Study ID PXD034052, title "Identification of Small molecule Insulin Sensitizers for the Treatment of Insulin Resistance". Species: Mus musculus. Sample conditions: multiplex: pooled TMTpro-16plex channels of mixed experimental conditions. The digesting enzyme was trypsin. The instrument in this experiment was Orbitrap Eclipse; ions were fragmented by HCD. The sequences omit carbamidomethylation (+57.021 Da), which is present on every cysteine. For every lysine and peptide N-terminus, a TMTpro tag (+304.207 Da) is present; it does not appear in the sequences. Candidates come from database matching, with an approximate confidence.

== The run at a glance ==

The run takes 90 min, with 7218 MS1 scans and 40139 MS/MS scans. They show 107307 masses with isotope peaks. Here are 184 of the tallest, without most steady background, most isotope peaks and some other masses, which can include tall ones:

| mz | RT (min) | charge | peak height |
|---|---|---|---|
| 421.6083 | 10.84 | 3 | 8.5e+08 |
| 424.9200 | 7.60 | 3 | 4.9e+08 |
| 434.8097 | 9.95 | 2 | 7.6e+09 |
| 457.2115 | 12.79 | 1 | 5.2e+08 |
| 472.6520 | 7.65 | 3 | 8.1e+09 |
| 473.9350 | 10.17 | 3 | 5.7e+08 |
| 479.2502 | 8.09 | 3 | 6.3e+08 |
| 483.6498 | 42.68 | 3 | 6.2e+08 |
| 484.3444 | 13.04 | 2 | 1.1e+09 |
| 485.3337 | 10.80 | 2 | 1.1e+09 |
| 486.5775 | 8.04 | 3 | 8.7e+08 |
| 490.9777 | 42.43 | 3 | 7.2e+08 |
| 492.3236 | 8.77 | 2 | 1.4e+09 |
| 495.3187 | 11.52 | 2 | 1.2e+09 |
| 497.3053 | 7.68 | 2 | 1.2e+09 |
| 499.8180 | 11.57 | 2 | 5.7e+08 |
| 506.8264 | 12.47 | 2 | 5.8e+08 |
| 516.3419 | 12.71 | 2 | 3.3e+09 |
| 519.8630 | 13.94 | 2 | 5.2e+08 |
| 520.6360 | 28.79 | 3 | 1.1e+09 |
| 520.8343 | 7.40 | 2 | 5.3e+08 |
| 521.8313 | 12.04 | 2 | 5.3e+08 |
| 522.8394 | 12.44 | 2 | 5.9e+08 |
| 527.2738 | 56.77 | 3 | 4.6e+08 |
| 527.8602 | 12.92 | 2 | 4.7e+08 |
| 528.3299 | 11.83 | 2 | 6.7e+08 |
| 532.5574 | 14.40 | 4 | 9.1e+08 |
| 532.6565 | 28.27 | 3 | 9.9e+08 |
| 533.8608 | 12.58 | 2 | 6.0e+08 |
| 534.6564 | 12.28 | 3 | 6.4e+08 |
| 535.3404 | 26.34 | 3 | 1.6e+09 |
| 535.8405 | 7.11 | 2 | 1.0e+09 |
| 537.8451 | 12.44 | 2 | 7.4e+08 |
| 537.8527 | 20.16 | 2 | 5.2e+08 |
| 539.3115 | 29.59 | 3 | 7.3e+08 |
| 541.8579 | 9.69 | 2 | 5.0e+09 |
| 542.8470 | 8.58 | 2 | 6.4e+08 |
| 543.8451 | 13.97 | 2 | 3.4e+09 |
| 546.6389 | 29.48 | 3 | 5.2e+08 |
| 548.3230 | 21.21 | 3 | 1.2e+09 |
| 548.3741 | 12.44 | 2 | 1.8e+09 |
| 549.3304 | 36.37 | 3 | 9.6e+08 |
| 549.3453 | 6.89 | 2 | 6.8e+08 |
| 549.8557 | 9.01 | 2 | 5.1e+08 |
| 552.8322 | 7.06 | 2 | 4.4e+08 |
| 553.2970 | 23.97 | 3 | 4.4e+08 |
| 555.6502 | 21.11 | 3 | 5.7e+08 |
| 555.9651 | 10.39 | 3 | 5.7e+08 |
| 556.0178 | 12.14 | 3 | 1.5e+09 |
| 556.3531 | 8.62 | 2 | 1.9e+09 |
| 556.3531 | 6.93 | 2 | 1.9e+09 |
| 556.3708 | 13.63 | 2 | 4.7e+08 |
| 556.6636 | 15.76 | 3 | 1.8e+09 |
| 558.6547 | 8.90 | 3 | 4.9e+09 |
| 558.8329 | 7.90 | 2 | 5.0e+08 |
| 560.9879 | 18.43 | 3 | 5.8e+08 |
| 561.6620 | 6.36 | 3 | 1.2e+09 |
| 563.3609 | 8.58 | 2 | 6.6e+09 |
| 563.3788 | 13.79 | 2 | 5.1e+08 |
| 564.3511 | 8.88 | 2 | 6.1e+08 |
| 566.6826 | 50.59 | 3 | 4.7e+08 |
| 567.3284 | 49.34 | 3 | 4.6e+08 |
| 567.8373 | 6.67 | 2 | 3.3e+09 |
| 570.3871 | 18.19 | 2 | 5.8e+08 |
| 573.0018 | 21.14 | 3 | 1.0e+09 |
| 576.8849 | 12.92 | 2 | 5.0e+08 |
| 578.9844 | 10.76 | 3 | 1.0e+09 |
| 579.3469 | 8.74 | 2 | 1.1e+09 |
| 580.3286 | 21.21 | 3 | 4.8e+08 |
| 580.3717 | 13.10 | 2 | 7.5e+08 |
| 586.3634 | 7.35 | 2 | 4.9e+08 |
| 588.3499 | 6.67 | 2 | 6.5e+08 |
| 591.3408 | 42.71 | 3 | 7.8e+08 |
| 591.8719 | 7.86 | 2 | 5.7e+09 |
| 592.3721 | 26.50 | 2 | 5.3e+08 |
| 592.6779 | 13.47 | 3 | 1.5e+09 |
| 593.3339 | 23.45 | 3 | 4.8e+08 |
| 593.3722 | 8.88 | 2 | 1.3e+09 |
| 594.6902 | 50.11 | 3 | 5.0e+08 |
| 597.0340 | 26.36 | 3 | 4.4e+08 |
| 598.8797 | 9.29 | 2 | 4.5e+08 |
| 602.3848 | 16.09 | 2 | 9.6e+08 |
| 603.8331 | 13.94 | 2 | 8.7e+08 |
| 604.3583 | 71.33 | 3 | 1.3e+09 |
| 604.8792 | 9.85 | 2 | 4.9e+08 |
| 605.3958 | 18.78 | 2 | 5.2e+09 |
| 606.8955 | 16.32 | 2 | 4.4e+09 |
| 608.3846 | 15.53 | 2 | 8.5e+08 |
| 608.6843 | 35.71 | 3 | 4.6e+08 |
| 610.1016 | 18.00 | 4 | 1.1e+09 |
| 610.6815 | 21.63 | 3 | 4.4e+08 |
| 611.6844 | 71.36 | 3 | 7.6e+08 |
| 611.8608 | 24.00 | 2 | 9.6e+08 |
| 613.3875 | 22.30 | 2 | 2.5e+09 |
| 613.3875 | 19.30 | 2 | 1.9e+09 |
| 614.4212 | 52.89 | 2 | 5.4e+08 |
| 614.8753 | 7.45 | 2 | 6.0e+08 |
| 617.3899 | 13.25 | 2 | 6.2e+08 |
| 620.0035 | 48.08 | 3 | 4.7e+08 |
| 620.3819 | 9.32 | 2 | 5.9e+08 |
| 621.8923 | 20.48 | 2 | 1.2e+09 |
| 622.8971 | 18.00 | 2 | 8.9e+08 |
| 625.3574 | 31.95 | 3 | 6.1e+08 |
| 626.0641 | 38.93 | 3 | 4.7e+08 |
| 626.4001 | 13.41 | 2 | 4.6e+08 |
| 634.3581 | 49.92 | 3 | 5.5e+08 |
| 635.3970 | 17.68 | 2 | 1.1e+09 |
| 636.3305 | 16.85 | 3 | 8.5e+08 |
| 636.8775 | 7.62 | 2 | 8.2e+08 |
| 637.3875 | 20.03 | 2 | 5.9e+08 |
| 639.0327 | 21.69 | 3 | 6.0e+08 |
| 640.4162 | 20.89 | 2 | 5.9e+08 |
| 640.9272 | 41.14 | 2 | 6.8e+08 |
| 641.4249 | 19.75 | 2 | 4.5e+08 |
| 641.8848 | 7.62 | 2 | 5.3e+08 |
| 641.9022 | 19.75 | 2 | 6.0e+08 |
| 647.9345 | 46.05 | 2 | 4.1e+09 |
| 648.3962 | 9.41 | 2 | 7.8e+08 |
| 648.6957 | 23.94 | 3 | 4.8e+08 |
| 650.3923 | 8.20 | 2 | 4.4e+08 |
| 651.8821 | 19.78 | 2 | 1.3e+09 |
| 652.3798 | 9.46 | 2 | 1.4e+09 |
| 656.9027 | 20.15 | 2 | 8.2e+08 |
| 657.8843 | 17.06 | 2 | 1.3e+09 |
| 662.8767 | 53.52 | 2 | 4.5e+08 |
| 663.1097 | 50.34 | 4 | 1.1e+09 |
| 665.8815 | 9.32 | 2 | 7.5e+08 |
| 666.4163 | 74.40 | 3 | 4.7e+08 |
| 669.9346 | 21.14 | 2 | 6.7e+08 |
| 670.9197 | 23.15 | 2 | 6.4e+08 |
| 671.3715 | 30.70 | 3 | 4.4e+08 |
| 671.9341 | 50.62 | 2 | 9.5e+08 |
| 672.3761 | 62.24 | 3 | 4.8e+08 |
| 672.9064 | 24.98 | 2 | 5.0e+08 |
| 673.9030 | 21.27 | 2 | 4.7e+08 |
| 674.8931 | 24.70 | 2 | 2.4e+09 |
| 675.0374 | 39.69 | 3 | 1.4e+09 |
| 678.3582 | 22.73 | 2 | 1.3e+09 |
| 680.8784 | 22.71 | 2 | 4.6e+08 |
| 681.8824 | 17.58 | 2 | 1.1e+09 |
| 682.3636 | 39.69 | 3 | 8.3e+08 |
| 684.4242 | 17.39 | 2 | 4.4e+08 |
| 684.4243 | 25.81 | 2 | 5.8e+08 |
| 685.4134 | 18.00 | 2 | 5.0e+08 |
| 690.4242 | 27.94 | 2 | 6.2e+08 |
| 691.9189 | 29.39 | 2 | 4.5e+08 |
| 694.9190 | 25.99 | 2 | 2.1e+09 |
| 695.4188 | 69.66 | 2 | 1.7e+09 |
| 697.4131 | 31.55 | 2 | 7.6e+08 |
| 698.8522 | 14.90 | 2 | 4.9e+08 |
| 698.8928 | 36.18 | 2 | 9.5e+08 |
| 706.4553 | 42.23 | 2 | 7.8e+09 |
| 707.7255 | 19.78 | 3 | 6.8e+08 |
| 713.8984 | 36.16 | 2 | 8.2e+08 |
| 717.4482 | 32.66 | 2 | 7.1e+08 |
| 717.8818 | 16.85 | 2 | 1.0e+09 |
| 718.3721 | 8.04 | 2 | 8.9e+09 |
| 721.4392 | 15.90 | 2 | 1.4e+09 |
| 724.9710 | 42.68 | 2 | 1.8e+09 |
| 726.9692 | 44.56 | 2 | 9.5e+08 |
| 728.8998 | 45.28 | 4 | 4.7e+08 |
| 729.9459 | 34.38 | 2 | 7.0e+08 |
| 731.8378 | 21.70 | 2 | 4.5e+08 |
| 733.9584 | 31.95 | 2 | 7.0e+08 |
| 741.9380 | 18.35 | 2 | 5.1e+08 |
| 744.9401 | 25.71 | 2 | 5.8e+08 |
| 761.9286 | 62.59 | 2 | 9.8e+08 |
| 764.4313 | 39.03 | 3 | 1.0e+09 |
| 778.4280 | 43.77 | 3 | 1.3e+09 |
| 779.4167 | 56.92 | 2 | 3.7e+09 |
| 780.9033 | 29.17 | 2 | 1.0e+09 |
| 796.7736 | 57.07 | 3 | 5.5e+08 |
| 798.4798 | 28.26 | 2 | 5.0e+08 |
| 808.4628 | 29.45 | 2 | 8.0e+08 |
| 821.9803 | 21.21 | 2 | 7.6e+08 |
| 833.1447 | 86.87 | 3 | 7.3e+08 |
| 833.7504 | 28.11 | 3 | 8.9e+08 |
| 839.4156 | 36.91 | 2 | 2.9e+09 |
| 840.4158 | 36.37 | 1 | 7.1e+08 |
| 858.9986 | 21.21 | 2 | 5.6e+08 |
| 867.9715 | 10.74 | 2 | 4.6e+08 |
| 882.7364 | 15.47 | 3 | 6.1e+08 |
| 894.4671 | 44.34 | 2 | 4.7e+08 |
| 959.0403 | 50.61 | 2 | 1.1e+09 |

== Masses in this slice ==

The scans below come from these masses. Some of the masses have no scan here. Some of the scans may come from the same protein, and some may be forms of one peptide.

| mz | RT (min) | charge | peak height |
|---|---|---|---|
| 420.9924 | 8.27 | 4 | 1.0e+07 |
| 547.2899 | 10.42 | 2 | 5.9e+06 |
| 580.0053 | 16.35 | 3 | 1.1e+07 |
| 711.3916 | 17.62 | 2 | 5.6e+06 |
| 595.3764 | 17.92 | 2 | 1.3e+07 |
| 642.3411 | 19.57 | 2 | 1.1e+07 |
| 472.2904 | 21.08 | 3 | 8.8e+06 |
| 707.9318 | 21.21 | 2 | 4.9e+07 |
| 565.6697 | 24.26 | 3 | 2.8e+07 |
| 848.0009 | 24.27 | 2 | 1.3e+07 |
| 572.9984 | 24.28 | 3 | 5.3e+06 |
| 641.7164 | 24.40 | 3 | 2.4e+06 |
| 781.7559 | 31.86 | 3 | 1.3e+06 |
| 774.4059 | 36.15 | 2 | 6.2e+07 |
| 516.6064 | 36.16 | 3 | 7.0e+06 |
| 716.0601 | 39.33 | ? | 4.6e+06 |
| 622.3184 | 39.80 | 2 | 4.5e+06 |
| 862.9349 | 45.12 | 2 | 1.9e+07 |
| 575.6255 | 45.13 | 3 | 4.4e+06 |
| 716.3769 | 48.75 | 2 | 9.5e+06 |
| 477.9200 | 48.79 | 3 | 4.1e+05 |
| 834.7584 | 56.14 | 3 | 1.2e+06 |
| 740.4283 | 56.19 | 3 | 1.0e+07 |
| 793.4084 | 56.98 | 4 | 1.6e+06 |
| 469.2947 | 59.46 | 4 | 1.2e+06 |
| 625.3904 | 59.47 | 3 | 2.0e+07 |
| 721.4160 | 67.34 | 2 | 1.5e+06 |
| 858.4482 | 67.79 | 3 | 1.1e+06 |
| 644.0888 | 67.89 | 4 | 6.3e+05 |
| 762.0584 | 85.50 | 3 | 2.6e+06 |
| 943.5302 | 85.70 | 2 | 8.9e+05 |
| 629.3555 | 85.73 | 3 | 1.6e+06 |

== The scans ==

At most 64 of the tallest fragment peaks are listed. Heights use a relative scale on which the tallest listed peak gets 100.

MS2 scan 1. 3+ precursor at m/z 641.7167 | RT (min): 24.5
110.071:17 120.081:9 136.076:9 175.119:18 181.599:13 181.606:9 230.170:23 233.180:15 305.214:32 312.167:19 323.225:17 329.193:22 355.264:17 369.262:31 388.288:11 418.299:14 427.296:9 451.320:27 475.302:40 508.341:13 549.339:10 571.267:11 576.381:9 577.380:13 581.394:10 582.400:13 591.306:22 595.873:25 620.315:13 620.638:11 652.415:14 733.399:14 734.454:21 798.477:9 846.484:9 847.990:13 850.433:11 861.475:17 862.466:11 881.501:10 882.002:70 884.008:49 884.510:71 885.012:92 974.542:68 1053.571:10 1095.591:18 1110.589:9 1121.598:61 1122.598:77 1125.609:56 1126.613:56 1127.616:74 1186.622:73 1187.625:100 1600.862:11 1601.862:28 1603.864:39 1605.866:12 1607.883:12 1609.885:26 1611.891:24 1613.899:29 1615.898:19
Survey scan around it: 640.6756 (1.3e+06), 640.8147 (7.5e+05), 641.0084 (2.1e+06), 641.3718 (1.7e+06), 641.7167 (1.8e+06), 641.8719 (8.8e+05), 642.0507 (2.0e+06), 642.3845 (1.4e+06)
Assignment: KPDLQIYQPGR
Posterior probability: 0.99
Source protein: Telomerase-binding protein EST1A (Smg6, P61406)
Peak labels:
1187.625: y10 isotope
1186.622: y10
974.542: y8
475.302: b3(2+)
305.214: tag ion
369.262: b1(2+)
595.873: b5(2+)
329.193: y3
312.167: y3-17
175.119: y1
733.399: y6
652.415: b6(2+)
620.315: y5
136.076: imm(Y)

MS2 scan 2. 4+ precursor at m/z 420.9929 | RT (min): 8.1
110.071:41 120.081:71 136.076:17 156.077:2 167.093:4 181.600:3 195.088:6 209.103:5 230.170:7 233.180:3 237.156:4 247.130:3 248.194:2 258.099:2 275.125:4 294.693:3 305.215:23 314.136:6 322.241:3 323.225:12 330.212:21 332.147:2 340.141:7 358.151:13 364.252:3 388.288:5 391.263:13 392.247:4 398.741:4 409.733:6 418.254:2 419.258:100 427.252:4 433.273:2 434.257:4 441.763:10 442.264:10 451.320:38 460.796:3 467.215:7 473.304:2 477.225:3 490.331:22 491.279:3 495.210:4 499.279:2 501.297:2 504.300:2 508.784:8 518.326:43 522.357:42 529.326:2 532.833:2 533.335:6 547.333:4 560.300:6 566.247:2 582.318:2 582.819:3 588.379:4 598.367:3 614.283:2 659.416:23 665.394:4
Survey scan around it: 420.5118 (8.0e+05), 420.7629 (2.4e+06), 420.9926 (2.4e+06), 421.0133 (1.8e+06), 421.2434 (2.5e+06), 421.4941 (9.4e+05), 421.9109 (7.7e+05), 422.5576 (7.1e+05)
Assignment: NVFYGHHAK
Posterior probability: 0.99
Source protein: WD repeat-containing protein 1 (Wdr1, O88342)
Peak labels:
419.258: b1
120.081: imm(F)
518.326: b2
522.357: y2
110.071: imm(H)
451.320: y1
305.215: tag ion
659.416: y3
490.331: a2
330.212: y3(2+)
136.076: imm(Y)
358.151: internal YGH
391.263: a1
508.784: y6(2+)
195.088: internal GH
209.103: internal HA
398.741: y4(2+)
427.252: y5(2+)
665.394: b3
167.093: internal GH-28
275.125: internal HH
495.210: internal YGHH
247.130: internal HH-28
582.819: y7(2+) isotope
332.147: internal GHH
582.318: y7(2+)
501.297: b2-17

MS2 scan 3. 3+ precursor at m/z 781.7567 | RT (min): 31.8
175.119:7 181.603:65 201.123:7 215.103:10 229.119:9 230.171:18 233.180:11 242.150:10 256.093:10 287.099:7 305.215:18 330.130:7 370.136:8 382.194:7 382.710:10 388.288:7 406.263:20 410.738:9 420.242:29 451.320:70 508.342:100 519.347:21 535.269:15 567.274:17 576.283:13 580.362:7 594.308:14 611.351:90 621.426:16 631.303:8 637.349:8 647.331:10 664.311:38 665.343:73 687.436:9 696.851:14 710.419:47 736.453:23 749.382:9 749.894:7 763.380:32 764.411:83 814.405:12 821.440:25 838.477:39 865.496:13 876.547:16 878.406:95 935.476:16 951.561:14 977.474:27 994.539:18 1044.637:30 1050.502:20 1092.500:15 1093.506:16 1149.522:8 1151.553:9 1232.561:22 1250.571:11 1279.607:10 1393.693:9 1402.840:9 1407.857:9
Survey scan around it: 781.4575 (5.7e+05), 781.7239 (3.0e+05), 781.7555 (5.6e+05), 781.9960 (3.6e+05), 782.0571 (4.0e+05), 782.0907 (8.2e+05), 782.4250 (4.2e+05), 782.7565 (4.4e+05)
Assignment: DSSAVGNDTQLIQVCK
Posterior probability: 0.99
Source protein: Telomerase-binding protein EST1A (Smg6, P61406)
Peak labels:
611.351: y2
764.411: b5
665.343: b4
451.320: y1
710.419: y3
838.477: y4
420.242: b1
821.440: b6
1050.502: b8
305.215: tag ion
935.476: b7
594.308: b3
951.561: y5
1279.607: b10
647.331: b4-18
1151.553: b9
637.349: a4
287.099: internal GND

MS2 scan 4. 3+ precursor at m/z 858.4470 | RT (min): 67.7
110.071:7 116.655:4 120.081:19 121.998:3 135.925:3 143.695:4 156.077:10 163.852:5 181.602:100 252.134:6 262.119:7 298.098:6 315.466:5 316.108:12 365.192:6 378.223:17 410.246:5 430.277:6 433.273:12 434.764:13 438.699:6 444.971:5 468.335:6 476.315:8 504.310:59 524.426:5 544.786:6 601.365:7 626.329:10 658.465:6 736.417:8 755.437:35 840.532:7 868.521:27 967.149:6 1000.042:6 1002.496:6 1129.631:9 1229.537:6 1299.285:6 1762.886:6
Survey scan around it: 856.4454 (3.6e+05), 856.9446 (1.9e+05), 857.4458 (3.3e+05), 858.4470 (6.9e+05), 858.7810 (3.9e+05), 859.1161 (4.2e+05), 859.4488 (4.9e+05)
Assignment: AGAPPGLFNVVQGGAATGQFLCH
Posterior probability: 0.90
Source protein: 4-trimethylaminobutyraldehyde dehydrogenase (Aldh9a1, Q9JLJ2)
Peak labels:
504.310: b3
755.437: b6
868.521: b7
120.081: imm(F)
433.273: b2
316.108: y2
626.329: internal PPGLFN
156.077: y1
1129.631: b9
476.315: a3
110.071: imm(H)
262.119: internal FN
601.365: b4
840.532: a7
1229.537: y12-17
298.098: y2-18
252.134: internal PPG

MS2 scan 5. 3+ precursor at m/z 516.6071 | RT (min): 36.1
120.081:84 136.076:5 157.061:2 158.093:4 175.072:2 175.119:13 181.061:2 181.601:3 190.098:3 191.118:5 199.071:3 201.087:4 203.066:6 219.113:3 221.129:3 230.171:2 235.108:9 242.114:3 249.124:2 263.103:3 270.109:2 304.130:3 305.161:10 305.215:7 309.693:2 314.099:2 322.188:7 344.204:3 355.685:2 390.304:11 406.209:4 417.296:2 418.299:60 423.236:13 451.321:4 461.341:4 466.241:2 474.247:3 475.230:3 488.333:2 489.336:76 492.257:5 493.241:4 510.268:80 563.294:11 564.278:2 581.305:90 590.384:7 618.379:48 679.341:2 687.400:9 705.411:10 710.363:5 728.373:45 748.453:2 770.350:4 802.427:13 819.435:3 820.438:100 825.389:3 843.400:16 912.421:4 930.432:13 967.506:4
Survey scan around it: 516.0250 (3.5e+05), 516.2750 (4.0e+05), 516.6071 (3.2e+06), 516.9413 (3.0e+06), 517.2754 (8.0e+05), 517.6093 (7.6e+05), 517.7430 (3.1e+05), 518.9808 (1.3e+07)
Assignment: LAESDFASTFR
Posterior probability: 0.99
Source protein: COP9 signalosome complex subunit 7a (Cops7a, Q9CZ04)
Peak labels:
820.438: b5
581.305: y5
120.081: imm(F)
510.268: y4
489.336: b2
418.299: b1
618.379: b3
728.373: y6
843.400: y7
930.432: y8
802.427: b5-18
175.119: y1
423.236: y3
390.304: a1
563.294: y5-18
305.161: y2-17
705.411: b4
235.108: internal DF-28
687.400: b4-18
305.215: tag ion
590.384: a3
322.188: y2
203.066: internal SD
191.118: internal FA-28
710.363: y6-18
492.257: y4-18
201.087: internal AE
158.093: y1-17
493.241: y4-17
406.209: y3-17
912.421: y8-18
967.506: b6
461.341: a2
221.129: internal TF-28
219.113: internal FA
825.389: y7-18
263.103: internal DF
249.124: internal TF
564.278: y5-17
175.072: internal SD-28
355.685: y6-18(2+)

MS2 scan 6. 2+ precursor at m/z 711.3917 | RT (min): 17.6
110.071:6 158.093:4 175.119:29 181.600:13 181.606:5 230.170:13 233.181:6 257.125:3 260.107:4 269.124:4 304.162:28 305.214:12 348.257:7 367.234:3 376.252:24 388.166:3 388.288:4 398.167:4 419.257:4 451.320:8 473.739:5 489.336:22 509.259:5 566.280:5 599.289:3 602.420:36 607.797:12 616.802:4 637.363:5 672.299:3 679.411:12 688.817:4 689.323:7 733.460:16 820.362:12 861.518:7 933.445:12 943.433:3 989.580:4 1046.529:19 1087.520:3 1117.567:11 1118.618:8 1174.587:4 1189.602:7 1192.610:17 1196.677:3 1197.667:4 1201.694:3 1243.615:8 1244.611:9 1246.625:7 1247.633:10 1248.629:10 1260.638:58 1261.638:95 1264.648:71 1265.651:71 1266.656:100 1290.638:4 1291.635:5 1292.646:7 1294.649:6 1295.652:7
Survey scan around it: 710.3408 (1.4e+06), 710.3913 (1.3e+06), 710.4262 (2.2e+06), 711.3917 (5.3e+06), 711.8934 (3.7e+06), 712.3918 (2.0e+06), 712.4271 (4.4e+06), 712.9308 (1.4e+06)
Assignment: ALLMQQEER
Posterior probability: 0.99
Source protein: Splicing factor 3B subunit 2 (Sf3b2, Q3UJB0)
Peak labels:
602.420: b3
175.119: y1
304.162: y2
376.252: b1
489.336: b2
1046.529: y8
733.460: b4
820.362: y6
933.445: y7
305.214: tag ion
1118.618: b7
861.518: b5
348.257: a1
689.323: y5
989.580: b6
158.093: y1-17
388.166: internal MQQ
672.299: y5-17

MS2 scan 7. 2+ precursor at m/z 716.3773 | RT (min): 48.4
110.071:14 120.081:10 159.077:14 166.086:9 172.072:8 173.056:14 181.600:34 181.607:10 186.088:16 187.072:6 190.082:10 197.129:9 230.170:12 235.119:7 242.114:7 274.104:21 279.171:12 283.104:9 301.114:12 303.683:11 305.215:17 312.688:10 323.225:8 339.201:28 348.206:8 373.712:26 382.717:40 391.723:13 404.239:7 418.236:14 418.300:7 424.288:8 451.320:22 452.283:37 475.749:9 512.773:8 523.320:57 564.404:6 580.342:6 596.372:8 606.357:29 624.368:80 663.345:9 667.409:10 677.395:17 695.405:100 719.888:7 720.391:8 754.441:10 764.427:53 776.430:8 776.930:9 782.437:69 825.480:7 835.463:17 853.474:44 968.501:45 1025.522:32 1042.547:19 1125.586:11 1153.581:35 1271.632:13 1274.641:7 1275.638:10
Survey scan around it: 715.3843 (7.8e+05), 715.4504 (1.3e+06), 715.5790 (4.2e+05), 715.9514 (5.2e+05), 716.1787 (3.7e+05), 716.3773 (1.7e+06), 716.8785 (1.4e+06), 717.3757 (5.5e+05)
Assignment: FATASADGQIF
Posterior probability: 0.99
Source protein: WD repeat-containing protein 1 (Wdr1, O88342)
Peak labels:
695.405: b4
624.368: b3
782.437: b5
523.320: b2
764.427: b5-18
968.501: b7
853.474: b6
452.283: b1
1153.581: b9
1025.522: b8
606.357: b3-18
274.104: internal SAD
677.395: b4-18
305.215: tag ion
835.463: b6-18
186.088: internal GQ
173.056: internal DG
159.077: internal AS
279.171: y2
301.114: internal DGQ
1125.586: a9
120.081: imm(F)
667.409: a4
754.441: a5
166.086: y1
424.288: a1
596.372: a3
825.480: a6
187.072: internal AD

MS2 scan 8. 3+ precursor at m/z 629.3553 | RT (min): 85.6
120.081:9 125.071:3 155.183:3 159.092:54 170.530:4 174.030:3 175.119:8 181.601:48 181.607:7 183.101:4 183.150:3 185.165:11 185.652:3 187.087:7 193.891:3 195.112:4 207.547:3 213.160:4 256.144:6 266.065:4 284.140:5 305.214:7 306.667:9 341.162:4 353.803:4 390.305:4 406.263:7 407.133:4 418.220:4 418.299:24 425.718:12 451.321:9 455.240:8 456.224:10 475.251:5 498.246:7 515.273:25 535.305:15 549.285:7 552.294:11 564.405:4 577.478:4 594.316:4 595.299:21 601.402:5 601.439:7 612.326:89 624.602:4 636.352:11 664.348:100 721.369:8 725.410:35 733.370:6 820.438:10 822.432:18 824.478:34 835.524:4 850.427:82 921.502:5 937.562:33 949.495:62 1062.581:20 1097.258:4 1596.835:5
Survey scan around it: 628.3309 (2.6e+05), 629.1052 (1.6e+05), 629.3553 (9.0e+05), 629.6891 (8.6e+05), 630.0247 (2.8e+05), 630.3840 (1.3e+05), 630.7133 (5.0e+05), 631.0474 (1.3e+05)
Assignment: TEEWVLVLPPWGR
Posterior probability: 0.99
Source protein: GDP-fucose protein O-fucosyltransferase 2 (Pofut2, Q8VHI3)
Peak labels:
664.348: b3
612.326: y5
850.427: b4
949.495: b5
159.092: imm(W)
725.410: y6
824.478: y7
937.562: y8
515.273: y4
595.299: y5-17
1062.581: b6
822.432: a4
535.305: b2
636.352: a3
185.165: internal VL-28
306.667: y5(2+)
175.119: y1
305.214: tag ion
498.246: y4-17
406.263: b1
256.144: internal PW-28
284.140: internal PW
921.502: a5
195.112: internal PP
418.220: y3
341.162: internal PWG
213.160: internal VL

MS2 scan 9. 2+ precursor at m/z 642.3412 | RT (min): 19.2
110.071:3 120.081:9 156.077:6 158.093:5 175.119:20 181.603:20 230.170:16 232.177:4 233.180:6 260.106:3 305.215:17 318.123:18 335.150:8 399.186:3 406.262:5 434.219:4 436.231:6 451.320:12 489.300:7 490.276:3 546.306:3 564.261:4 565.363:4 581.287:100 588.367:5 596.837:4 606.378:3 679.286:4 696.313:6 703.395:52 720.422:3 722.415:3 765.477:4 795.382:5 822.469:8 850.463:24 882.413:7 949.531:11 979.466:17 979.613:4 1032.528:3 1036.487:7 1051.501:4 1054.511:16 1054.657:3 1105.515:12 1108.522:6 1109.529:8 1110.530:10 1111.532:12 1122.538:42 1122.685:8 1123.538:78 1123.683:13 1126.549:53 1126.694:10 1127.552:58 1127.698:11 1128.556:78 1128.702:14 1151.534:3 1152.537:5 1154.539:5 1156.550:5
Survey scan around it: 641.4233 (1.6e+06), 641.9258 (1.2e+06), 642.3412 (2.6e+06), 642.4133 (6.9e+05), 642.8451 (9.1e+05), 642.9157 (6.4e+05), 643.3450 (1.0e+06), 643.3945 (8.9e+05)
Assignment: PSVDFVCR
Posterior probability: 0.99
Source protein: Glutathione S-transferase LANCL1 (Lancl1, O89112)
Peak labels:
581.287: y4
703.395: b4
850.463: b5
175.119: y1
318.123: y2-17
305.215: tag ion
949.531: b6
120.081: imm(F)
822.469: a5
335.150: y2
489.300: b2
882.413: y7
696.313: y5
158.093: y1-17
588.367: b3
795.382: y6
679.286: y5-17
564.261: y4-17
434.219: y3

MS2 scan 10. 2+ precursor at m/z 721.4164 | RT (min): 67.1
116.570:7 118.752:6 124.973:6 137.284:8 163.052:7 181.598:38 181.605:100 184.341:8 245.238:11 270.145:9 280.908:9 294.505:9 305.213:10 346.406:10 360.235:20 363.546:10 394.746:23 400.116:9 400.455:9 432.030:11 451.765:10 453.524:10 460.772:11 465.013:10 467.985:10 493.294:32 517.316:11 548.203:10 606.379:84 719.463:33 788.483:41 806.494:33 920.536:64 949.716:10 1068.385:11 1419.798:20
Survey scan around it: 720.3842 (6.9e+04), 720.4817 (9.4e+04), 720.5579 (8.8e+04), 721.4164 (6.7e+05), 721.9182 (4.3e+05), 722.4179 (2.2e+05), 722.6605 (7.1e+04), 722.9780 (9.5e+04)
Assignment: STLLSNLAGVY
Posterior probability: 0.99
Source protein: Developmentally-regulated GTP-binding protein 1 (Drg1, P32233)
Peak labels:
606.379: b3
920.536: b6
788.483: b5-18
719.463: b4
806.494: b5
493.294: b2
305.213: tag ion

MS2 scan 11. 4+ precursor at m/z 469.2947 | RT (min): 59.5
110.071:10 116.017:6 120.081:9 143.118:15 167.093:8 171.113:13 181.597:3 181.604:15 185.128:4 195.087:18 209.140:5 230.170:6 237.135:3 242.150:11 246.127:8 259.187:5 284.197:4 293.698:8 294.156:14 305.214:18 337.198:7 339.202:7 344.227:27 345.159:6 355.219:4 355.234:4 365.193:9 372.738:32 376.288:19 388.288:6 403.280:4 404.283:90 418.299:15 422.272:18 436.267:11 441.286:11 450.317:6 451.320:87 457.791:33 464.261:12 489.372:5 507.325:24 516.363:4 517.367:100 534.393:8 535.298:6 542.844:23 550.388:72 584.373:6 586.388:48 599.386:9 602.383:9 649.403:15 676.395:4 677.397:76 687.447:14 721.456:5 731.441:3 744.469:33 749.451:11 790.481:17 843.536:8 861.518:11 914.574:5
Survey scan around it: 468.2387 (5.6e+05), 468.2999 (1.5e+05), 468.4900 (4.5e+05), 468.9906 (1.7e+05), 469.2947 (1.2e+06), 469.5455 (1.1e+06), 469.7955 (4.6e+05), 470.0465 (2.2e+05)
Assignment: VLCLAVAVGHVK
Posterior probability: 0.99
Source protein: Large ribosomal subunit protein uL1 (Rpl10a, P53026)
Peak labels:
517.367: b2
404.283: b1
451.320: y1
677.397: b3
550.388: y2
457.791: y6(2+)
744.469: y4
372.738: y4(2+)
344.227: y3(2+)
507.325: y7(2+)
542.844: y8(2+)
376.288: a1
422.272: y5(2+)
195.087: internal GH
305.214: tag ion
790.481: b4
649.403: a3
143.118: internal AV-28
687.447: y3
294.156: internal VGH
171.113: internal AV
242.150: internal AVA
861.518: b5
110.071: imm(H)
365.193: internal AVGH
599.386: y9(2+)
167.093: internal GH-28
843.536: y5
345.159: internal CLA
209.140: internal HV-28
489.372: a2
914.574: y6
185.128: internal LA
355.234: internal LAVA
284.197: internal LAV
237.135: internal HV

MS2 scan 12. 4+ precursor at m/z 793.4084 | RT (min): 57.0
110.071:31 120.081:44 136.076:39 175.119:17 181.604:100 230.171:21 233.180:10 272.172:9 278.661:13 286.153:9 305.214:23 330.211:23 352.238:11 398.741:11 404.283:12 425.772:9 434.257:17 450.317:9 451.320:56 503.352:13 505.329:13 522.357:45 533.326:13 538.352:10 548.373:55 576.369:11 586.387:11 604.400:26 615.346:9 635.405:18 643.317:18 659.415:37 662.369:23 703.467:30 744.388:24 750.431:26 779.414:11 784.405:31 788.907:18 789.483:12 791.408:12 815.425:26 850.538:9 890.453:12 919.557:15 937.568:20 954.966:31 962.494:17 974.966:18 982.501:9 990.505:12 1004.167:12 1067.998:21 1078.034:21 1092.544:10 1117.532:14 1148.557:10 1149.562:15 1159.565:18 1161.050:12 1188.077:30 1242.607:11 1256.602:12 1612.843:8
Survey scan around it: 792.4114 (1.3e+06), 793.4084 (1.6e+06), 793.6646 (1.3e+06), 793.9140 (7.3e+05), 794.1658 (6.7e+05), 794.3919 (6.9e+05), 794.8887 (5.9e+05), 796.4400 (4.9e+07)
Against scan 2, this peptide measures about 1489.66 Da heavier. Shared peaks include scan 2's y1, y2, y3, y3(2+) and y4(2+).
Assignment: VVTVFSVADGYSENNVFYGHHAK plus a sodium ion in place of a proton (+21.982 Da), site not determined
Posterior probability: 0.90
Source protein: WD repeat-containing protein 1 (Wdr1, O88342)
Peak labels:
451.320: y1
522.357: y2
120.081: imm(F)
136.076: imm(Y)
659.415: y3
110.071: imm(H)
703.467: b4
604.400: b3
305.214: tag ion
330.211: y3(2+)
1067.998: y16(2+)
937.568: b6
974.966: y14(2+)
788.907: p-18(4+)
919.557: b6-18
1117.532: y17(2+)
505.329: y2-17
503.352: b2
404.283: b1
1256.602: b20(2+)
1161.050: y18(2+)
586.387: b3-18
398.741: y4(2+)
850.538: b5

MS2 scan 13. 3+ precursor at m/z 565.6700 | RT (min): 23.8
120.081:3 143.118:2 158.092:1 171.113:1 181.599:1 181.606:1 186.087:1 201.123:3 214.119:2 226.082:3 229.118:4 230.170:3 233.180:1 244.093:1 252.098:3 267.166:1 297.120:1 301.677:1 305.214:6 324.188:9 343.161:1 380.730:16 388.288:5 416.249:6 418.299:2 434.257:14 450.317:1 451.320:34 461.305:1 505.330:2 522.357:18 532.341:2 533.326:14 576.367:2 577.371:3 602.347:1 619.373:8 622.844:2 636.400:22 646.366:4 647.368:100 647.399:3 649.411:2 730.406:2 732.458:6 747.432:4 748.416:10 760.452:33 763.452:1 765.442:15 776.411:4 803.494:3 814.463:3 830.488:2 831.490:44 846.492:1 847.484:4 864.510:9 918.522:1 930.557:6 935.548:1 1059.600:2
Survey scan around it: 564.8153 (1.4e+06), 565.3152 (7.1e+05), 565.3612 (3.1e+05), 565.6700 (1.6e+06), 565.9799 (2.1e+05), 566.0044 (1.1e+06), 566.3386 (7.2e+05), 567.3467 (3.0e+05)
Assignment: EVNLAVENAK
Posterior probability: 0.99
Source protein: 4-trimethylaminobutyraldehyde dehydrogenase (Aldh9a1, Q9JLJ2)
Peak labels:
647.368: b3
831.490: b5
451.320: y1
760.452: b4
636.400: y3
522.357: y2
765.442: y4
533.326: b2
434.257: b1
748.416: y4-17
864.510: y5
619.373: a3
732.458: a4
305.214: tag ion
930.557: b6
747.432: y4-18
229.118: internal VE
847.484: y5-17
803.494: a5
201.123: internal VE-28
814.463: b5-17
226.082: internal EN-18
1059.600: b7
505.330: a2
214.119: internal VN
143.118: internal AV-28
171.113: internal AV
244.093: internal EN
918.522: y6-17
186.087: internal NA
158.092: internal NA-28
935.548: y6
343.161: internal VEN

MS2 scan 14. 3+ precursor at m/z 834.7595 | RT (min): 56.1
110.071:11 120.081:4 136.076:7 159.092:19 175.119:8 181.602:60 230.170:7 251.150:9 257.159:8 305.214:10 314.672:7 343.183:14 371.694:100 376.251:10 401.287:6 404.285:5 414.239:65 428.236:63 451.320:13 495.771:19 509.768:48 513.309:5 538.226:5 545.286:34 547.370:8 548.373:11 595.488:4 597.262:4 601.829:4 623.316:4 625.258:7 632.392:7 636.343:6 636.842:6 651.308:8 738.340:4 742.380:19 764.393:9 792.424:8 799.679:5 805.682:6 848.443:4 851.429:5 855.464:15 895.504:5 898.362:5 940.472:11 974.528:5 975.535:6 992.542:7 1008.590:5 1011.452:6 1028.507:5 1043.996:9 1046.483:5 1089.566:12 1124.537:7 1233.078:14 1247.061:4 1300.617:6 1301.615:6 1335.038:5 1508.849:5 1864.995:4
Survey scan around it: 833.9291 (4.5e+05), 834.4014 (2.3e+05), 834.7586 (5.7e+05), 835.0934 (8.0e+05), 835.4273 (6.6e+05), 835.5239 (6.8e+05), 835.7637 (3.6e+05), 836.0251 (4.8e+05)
Assignment: AHDGGIYAISWSPDSTHLLSA
Posterior probability: 0.99
Source protein: WD repeat-containing protein 1 (Wdr1, O88342)
Peak labels:
371.694: b5(2+)
428.236: b6(2+)
509.768: b7(2+)
545.286: b8(2+)
159.092: imm(W)
742.380: b5
855.464: b6
343.183: b4(2+)
1089.566: b8
940.472: y9
110.071: imm(H)
305.214: tag ion
376.251: b1
251.150: internal HL
651.308: internal PDSTHL
257.159: b2(2+)
136.076: imm(Y)
314.672: b3(2+)
636.842: b10-18(2+) isotope
636.343: b10-18(2+)
1301.615: y12 isotope
1300.617: y12
513.309: b2
538.226: internal PDSTH
601.829: b9(2+)

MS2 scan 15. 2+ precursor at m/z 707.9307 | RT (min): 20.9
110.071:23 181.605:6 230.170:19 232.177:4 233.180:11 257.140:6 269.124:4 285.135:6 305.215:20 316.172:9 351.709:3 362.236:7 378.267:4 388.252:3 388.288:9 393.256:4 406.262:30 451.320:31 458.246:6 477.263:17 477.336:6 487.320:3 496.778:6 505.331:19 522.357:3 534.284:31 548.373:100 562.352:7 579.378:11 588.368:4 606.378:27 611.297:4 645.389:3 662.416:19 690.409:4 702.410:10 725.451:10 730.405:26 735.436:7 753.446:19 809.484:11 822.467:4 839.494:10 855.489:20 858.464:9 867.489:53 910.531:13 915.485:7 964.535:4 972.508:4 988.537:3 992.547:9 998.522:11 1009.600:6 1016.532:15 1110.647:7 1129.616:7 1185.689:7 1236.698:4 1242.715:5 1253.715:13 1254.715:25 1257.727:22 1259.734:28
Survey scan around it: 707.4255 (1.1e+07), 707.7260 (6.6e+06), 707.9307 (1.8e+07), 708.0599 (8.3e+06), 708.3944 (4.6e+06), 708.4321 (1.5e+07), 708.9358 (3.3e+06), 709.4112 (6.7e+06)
Assignment: TVTFNPK
Posterior probability: 0.99
Source protein: Methionine aminopeptidase 2 (Metap2, O08663)
Peak labels:
548.373: y2
867.489: b5
451.320: y1
406.262: b1
606.378: b3
305.215: tag ion
662.416: y3
505.331: b2
753.446: b4
910.531: y5
809.484: y4
839.494: a5
725.451: a4
735.436: b4-18
477.336: a2
1009.600: y6
588.368: b3-18
378.267: a1
964.535: b6
487.320: b2-18
645.389: y3-17

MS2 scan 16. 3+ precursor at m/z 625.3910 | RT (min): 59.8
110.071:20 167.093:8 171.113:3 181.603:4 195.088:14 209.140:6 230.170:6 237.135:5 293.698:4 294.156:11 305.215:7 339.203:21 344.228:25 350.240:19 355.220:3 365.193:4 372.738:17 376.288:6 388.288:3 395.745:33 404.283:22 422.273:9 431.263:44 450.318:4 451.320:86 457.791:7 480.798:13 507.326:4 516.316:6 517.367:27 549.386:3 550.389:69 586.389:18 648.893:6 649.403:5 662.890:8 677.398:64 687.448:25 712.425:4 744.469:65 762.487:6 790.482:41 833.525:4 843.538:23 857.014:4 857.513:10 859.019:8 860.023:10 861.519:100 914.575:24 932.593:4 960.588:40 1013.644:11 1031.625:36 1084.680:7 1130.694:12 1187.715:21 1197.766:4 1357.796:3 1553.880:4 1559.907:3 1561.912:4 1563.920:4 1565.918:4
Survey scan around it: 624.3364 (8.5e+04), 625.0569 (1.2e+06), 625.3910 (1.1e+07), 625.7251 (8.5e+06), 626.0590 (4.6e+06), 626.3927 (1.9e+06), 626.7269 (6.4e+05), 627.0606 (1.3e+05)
Same neutral mass as scan 11, in a different charge state and at about the same time. Recurring here: scan 11's y3(2+), y4, y4(2+), y5, y5(2+), y6, y6(2+) and y7(2+).
Assignment: VLCLAVAVGHVK
Posterior probability: 0.99
Source protein: Large ribosomal subunit protein uL1 (Rpl10a, P53026)
Peak labels:
861.519: b5
451.320: y1
550.389: y2
744.469: y4
677.398: b3
790.482: b4
960.588: b6
1031.625: b7
517.367: b2
344.228: y3(2+)
687.448: y3
914.575: y6
843.538: y5
404.283: b1
1187.715: b9
110.071: imm(H)
372.738: y4(2+)
195.088: internal GH
1130.694: b8
1013.644: y7
294.156: internal VGH
422.273: y5(2+)
662.890: b10(2+)
167.093: internal GH-28
1084.680: y8
457.791: y6(2+)
305.215: tag ion
376.288: a1
209.140: internal HV-28
762.487: a4
649.403: a3
237.135: internal HV
507.326: y7(2+)
712.425: b11(2+)
833.525: a5
1197.766: y9
365.193: internal AVGH
932.593: a6
171.113: internal AV
1357.796: y10

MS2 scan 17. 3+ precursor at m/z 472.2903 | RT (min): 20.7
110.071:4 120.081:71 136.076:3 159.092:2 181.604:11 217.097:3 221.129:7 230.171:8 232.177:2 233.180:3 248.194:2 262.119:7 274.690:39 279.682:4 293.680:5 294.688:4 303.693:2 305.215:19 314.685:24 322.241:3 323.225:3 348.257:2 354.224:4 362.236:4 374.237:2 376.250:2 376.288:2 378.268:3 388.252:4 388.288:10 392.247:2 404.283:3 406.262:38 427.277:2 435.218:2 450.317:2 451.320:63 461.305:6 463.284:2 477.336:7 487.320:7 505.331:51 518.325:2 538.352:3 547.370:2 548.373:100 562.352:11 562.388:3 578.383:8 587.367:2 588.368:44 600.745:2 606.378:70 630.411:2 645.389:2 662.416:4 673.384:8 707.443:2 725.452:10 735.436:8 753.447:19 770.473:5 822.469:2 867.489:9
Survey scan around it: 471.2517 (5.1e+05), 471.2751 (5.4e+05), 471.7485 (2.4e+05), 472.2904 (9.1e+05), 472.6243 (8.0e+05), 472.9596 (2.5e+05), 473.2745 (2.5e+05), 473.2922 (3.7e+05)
Same neutral mass as scan 15, at another charge and at about the same time. The peaks in common include scan 15's b1, b2, b3, b4, b5, y1, y2 and y3.
Assignment: TVTFNPK
Posterior probability: 0.99
Source protein: Methionine aminopeptidase 2 (Metap2, O08663)
Peak labels:
548.373: y2
120.081: imm(F)
606.378: b3
451.320: y1
505.331: b2
588.368: b3-18
274.690: y2(2+)
406.262: b1
753.447: b4
305.215: tag ion
725.452: a4
867.489: b5
735.436: b4-18
578.383: a3
262.119: internal FN
477.336: a2
487.320: b2-18
662.416: y3
378.268: a1
645.389: y3-17

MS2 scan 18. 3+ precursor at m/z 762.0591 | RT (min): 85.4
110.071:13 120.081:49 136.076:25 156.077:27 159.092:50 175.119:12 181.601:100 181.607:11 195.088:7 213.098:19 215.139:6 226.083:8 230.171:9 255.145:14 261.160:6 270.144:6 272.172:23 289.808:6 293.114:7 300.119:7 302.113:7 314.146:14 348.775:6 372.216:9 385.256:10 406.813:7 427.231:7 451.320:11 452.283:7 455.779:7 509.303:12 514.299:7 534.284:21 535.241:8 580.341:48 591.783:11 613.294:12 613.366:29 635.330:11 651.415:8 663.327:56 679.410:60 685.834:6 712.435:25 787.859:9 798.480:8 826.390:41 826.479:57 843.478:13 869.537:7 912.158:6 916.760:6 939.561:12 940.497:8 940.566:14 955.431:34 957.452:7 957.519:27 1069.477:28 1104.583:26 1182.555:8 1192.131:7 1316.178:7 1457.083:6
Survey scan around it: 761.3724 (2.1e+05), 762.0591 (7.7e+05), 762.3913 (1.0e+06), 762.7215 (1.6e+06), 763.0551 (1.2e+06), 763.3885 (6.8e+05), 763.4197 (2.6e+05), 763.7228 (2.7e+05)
Assignment: FGAVFLWDTGSSVGEITGH
Posterior probability: 0.99
Source protein: WD repeat-containing protein 1 (Wdr1, O88342)
Peak labels:
679.410: b4
826.479: b5
159.092: imm(W)
120.081: imm(F)
580.341: b3
156.077: y1
213.098: y2
314.146: y3
110.071: imm(H)
613.294: y6
509.303: b2
939.561: b6
798.480: a5
651.415: a4
452.283: b1
427.231: y4
195.088: y2-18

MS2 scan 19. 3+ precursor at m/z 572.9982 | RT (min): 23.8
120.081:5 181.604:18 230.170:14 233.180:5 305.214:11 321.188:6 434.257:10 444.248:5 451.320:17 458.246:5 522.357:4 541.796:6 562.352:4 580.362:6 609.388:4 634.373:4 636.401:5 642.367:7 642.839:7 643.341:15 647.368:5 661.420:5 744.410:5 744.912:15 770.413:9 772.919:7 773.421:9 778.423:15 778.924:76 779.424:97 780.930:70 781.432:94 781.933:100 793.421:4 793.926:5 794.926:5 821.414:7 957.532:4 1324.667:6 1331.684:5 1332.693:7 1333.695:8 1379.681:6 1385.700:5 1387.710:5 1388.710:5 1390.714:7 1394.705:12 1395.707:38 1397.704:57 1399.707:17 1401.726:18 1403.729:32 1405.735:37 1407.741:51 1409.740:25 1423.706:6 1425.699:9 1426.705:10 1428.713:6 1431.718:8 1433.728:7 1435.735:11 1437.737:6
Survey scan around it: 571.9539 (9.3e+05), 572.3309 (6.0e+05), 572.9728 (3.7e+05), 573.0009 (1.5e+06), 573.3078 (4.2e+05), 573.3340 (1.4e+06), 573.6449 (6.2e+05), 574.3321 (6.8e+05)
Assignment: EVNLAVENAK, carrying a sodium ion in place of a proton (+21.982 Da) at an undetermined site
Posterior probability: 0.40
Source protein: 4-trimethylaminobutyraldehyde dehydrogenase (Aldh9a1, Q9JLJ2), if the peptide is right
Peak labels:
451.320: y1
305.214: tag ion
434.257: b1
642.367: y9(2+)
647.368: b3
636.401: y3
522.357: y2
957.532: y6

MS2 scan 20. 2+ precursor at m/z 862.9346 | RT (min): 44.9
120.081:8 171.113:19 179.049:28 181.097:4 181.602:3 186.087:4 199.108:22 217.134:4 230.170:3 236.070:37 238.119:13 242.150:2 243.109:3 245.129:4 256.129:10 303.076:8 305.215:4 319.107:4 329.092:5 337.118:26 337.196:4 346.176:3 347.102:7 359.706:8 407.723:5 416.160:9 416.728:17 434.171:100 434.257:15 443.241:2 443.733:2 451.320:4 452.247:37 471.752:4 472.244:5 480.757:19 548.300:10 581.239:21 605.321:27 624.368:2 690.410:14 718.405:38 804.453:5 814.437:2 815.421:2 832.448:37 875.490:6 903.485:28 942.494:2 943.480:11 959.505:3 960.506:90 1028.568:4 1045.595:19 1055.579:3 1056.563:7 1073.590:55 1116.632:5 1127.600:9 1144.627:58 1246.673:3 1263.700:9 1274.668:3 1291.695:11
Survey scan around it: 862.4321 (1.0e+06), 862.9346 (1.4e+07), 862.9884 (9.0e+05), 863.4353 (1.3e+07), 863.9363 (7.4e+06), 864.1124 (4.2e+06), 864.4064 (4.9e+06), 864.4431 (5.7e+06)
Assignment: ENGLNAGLAFPTGC
Posterior probability: 0.99
Source protein: Methionine aminopeptidase 2 (Metap2, O08663)
Peak labels:
434.171: y4
960.506: b7
1144.627: b9
1073.590: b8
718.405: b4
832.448: b5
236.070: y2
179.049: y1
903.485: b6
605.321: b3
337.118: y3
199.108: internal PT
581.239: y5
171.113: internal GL
1045.595: a8
434.257: b1
690.410: a4
238.119: internal PTG-18
1291.695: b10
943.480: b7-17
548.300: b2
256.129: internal PTG
416.160: y4-18
1127.600: b9-17
1263.700: a10
120.081: imm(F)
1056.563: b8-17
875.490: a6
1116.632: a9
804.453: a5
186.087: internal NA
181.097: internal PT-18
245.129: internal FP
217.134: internal FP-28
319.107: y3-18
305.215: tag ion
346.176: internal FPT
1274.668: b10-17
243.109: internal NAG
1055.579: b8-18
815.421: b5-17
242.150: internal AGL
942.494: b7-18
814.437: b5-18

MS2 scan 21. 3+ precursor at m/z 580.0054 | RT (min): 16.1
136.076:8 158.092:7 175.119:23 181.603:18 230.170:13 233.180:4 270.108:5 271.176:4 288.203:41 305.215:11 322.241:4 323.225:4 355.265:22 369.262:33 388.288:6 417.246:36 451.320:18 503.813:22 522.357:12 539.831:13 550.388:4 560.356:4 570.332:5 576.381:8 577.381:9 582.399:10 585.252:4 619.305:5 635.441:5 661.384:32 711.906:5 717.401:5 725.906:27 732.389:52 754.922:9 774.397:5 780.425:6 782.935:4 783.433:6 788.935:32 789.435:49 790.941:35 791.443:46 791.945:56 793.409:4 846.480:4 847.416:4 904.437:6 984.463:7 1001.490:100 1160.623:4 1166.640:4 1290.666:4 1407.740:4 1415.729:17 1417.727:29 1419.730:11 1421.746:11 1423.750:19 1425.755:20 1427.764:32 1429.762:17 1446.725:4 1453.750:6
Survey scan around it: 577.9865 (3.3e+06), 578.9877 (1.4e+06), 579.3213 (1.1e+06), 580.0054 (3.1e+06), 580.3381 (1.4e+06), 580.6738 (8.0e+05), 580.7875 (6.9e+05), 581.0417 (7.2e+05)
Assignment: KPGDLSDELR
Posterior probability: 0.99
Source protein: Splicing factor 3B subunit 2 (Sf3b2, Q3UJB0)
Peak labels:
1001.490: y9
732.389: y6
288.203: y2
417.246: y3
369.262: b1(2+)
661.384: b7(2+)
725.906: b8(2+)
175.119: y1
503.813: b4(2+)
305.215: tag ion
984.463: y9-17
158.092: y1-17
904.437: y8
619.305: y5
270.108: internal PGD
560.356: b5(2+)
847.416: y7
585.252: internal PGDLSD
271.176: y2-17

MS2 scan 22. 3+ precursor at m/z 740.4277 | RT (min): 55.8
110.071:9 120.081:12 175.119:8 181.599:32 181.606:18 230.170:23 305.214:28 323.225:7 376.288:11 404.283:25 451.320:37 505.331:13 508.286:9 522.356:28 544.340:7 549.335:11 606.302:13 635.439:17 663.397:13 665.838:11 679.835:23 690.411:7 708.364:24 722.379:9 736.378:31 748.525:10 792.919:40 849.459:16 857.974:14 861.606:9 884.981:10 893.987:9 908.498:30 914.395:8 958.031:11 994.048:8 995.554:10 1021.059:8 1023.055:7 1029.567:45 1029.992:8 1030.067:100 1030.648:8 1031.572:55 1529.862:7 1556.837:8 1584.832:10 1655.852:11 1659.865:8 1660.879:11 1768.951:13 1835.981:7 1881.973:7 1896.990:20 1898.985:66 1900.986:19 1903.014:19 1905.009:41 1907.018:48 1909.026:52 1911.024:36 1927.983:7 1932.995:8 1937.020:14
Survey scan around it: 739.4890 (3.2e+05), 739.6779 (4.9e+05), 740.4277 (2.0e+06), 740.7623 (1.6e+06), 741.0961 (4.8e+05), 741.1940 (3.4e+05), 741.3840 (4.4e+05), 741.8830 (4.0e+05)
Assignment: VTGQNQEQFLLLAK and a sodium ion in place of a proton (+21.982 Da), position not fixed by the fragments
Posterior probability: 0.90
Source protein: COP9 signalosome complex subunit 7a (Cops7a, Q9CZ04)
Peak labels:
451.320: y1
908.498: y13(2+)
305.214: tag ion
522.356: y2
404.283: b1
635.439: y3
849.459: y12-17(2+)
857.974: y12(2+)
505.331: b2
1768.951: b13
120.081: imm(F)
376.288: a1
748.525: y4
1584.832: b11
861.606: y5
1556.837: a11
544.340: b3-18
1529.862: y10
690.411: b4

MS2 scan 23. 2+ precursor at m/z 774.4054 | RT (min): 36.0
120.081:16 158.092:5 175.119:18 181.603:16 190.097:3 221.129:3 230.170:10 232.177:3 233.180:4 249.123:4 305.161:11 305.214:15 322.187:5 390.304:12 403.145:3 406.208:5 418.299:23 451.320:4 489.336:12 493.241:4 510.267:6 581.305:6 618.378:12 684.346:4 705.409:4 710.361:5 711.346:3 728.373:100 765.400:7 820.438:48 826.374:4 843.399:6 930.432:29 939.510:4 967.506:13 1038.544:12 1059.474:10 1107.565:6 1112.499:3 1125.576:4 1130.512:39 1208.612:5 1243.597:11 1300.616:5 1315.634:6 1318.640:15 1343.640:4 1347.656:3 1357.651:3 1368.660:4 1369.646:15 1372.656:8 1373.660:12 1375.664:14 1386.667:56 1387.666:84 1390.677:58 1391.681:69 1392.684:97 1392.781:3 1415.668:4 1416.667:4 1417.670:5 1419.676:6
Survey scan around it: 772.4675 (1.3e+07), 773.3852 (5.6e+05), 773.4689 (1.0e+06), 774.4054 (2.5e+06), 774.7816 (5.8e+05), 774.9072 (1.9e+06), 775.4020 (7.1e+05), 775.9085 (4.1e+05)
Same neutral mass as scan 5, at another charge and at about the same time. The peaks in common include that scan's b6, y1, y2, y4, y5, y6, y7 and y8.
Assignment: LAESDFASTFR
Posterior probability: 0.99
Source protein: COP9 signalosome complex subunit 7a (Cops7a, Q9CZ04)
Peak labels:
728.373: y6
820.438: b5
1130.512: y10
930.432: y8
418.299: b1
175.119: y1
120.081: imm(F)
305.214: tag ion
967.506: b6
390.304: a1
618.378: b3
489.336: b2
1038.544: b7
305.161: y2-17
1059.474: y9
765.400: p-18(2+)
510.267: y4
1107.565: b8-18
843.399: y7
581.305: y5
158.092: y1-17
322.187: y2
1208.612: b9-18
406.208: y3-17
710.361: y6-18
1125.576: b8
493.241: y4-17
939.510: a6
705.409: b4
249.123: internal TF
826.374: y7-17
221.129: internal TF-28
1112.499: y10-18
711.346: y6-17
403.145: internal AESD

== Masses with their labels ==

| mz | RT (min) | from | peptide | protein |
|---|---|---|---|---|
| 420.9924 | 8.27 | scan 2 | NVFYGHHAK | Wdr1 |
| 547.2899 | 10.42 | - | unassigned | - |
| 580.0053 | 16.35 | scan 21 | KPGDLSDELR | Sf3b2 |
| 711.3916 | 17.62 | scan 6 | ALLMQQEER | Sf3b2 |
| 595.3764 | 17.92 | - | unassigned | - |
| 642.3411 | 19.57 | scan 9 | PSVDFVCR | Lancl1 |
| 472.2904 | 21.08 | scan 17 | TVTFNPK | Metap2 |
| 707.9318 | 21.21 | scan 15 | TVTFNPK | Metap2 |
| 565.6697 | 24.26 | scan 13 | EVNLAVENAK | Aldh9a1 |
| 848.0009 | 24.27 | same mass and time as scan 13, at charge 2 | EVNLAVENAK | Aldh9a1 |
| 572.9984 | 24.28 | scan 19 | EVNLAVENAK + a sodium ion in place of a proton (+21.982 Da) (site open) (only a guess) | Aldh9a1, if the peptide is right |
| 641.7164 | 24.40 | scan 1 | KPDLQIYQPGR | Smg6 |
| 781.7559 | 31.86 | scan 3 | DSSAVGNDTQLIQVCK | Smg6 |
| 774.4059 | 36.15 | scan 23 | LAESDFASTFR | Cops7a |
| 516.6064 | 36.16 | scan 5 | LAESDFASTFR | Cops7a |
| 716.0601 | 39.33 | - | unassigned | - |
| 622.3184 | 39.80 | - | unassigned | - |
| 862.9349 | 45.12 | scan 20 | ENGLNAGLAFPTGC | Metap2 |
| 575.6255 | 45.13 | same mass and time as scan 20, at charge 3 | ENGLNAGLAFPTGC | Metap2 |
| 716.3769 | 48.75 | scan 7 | FATASADGQIF | Wdr1 |
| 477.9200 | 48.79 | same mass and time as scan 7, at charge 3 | FATASADGQIF | Wdr1 |
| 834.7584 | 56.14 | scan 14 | AHDGGIYAISWSPDSTHLLSA | Wdr1 |
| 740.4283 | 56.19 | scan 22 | VTGQNQEQFLLLAK with a sodium ion in place of a proton (+21.982 Da); the site is not settled | Cops7a |
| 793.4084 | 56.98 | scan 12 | VVTVFSVADGYSENNVFYGHHAK, carrying a sodium ion in place of a proton (+21.982 Da) at an undetermined site | Wdr1 |
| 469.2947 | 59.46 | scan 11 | VLCLAVAVGHVK | Rpl10a |
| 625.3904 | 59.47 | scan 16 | VLCLAVAVGHVK | Rpl10a |
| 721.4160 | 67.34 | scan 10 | STLLSNLAGVY | Drg1 |
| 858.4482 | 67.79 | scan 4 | AGAPPGLFNVVQGGAATGQFLCH | Aldh9a1 |
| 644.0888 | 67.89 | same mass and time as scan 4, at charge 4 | AGAPPGLFNVVQGGAATGQFLCH | Aldh9a1 |
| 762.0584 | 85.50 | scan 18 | FGAVFLWDTGSSVGEITGH | Wdr1 |
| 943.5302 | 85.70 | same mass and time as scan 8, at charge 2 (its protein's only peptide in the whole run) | TEEWVLVLPPWGR | Pofut2 (rests on one peptide) |
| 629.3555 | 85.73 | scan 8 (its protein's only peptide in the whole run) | TEEWVLVLPPWGR | Pofut2 (rests on one peptide) |

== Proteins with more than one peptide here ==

- Scans 1 and 3: 2 peptides of Telomerase-binding protein EST1A (Smg6, P61406). These scans cover residues 83-98 and 139-149 of its 1418 residues.
- Scans 2, 7, 12, 14 and 18: 5 peptides of WD repeat-containing protein 1 (Wdr1, O88342). These scans cover residues 127-145, 204-214, 232-252 and 512-534 of its 606 residues.
- Scans 4 and 13: 2 peptides of 4-trimethylaminobutyraldehyde dehydrogenase (Aldh9a1, Q9JLJ2). These scans cover residues 50-59 and 199-221 of its 494 residues. Scan 19 may belong here too.
- Scans 5, 22 and 23: 2 peptides of COP9 signalosome complex subunit 7a (Cops7a, Q9CZ04). These scans cover residues 7-20 and 55-65 of its 275 residues.
- Scans 6 and 21: 2 peptides of Splicing factor 3B subunit 2 (Sf3b2, Q3UJB0). These scans cover residues 155-163 and 588-597 of its 878 residues.
- Scans 15, 17 and 20: 2 peptides of Methionine aminopeptidase 2 (Metap2, O08663). These scans cover residues 210-223 and 266-272 of its 478 residues.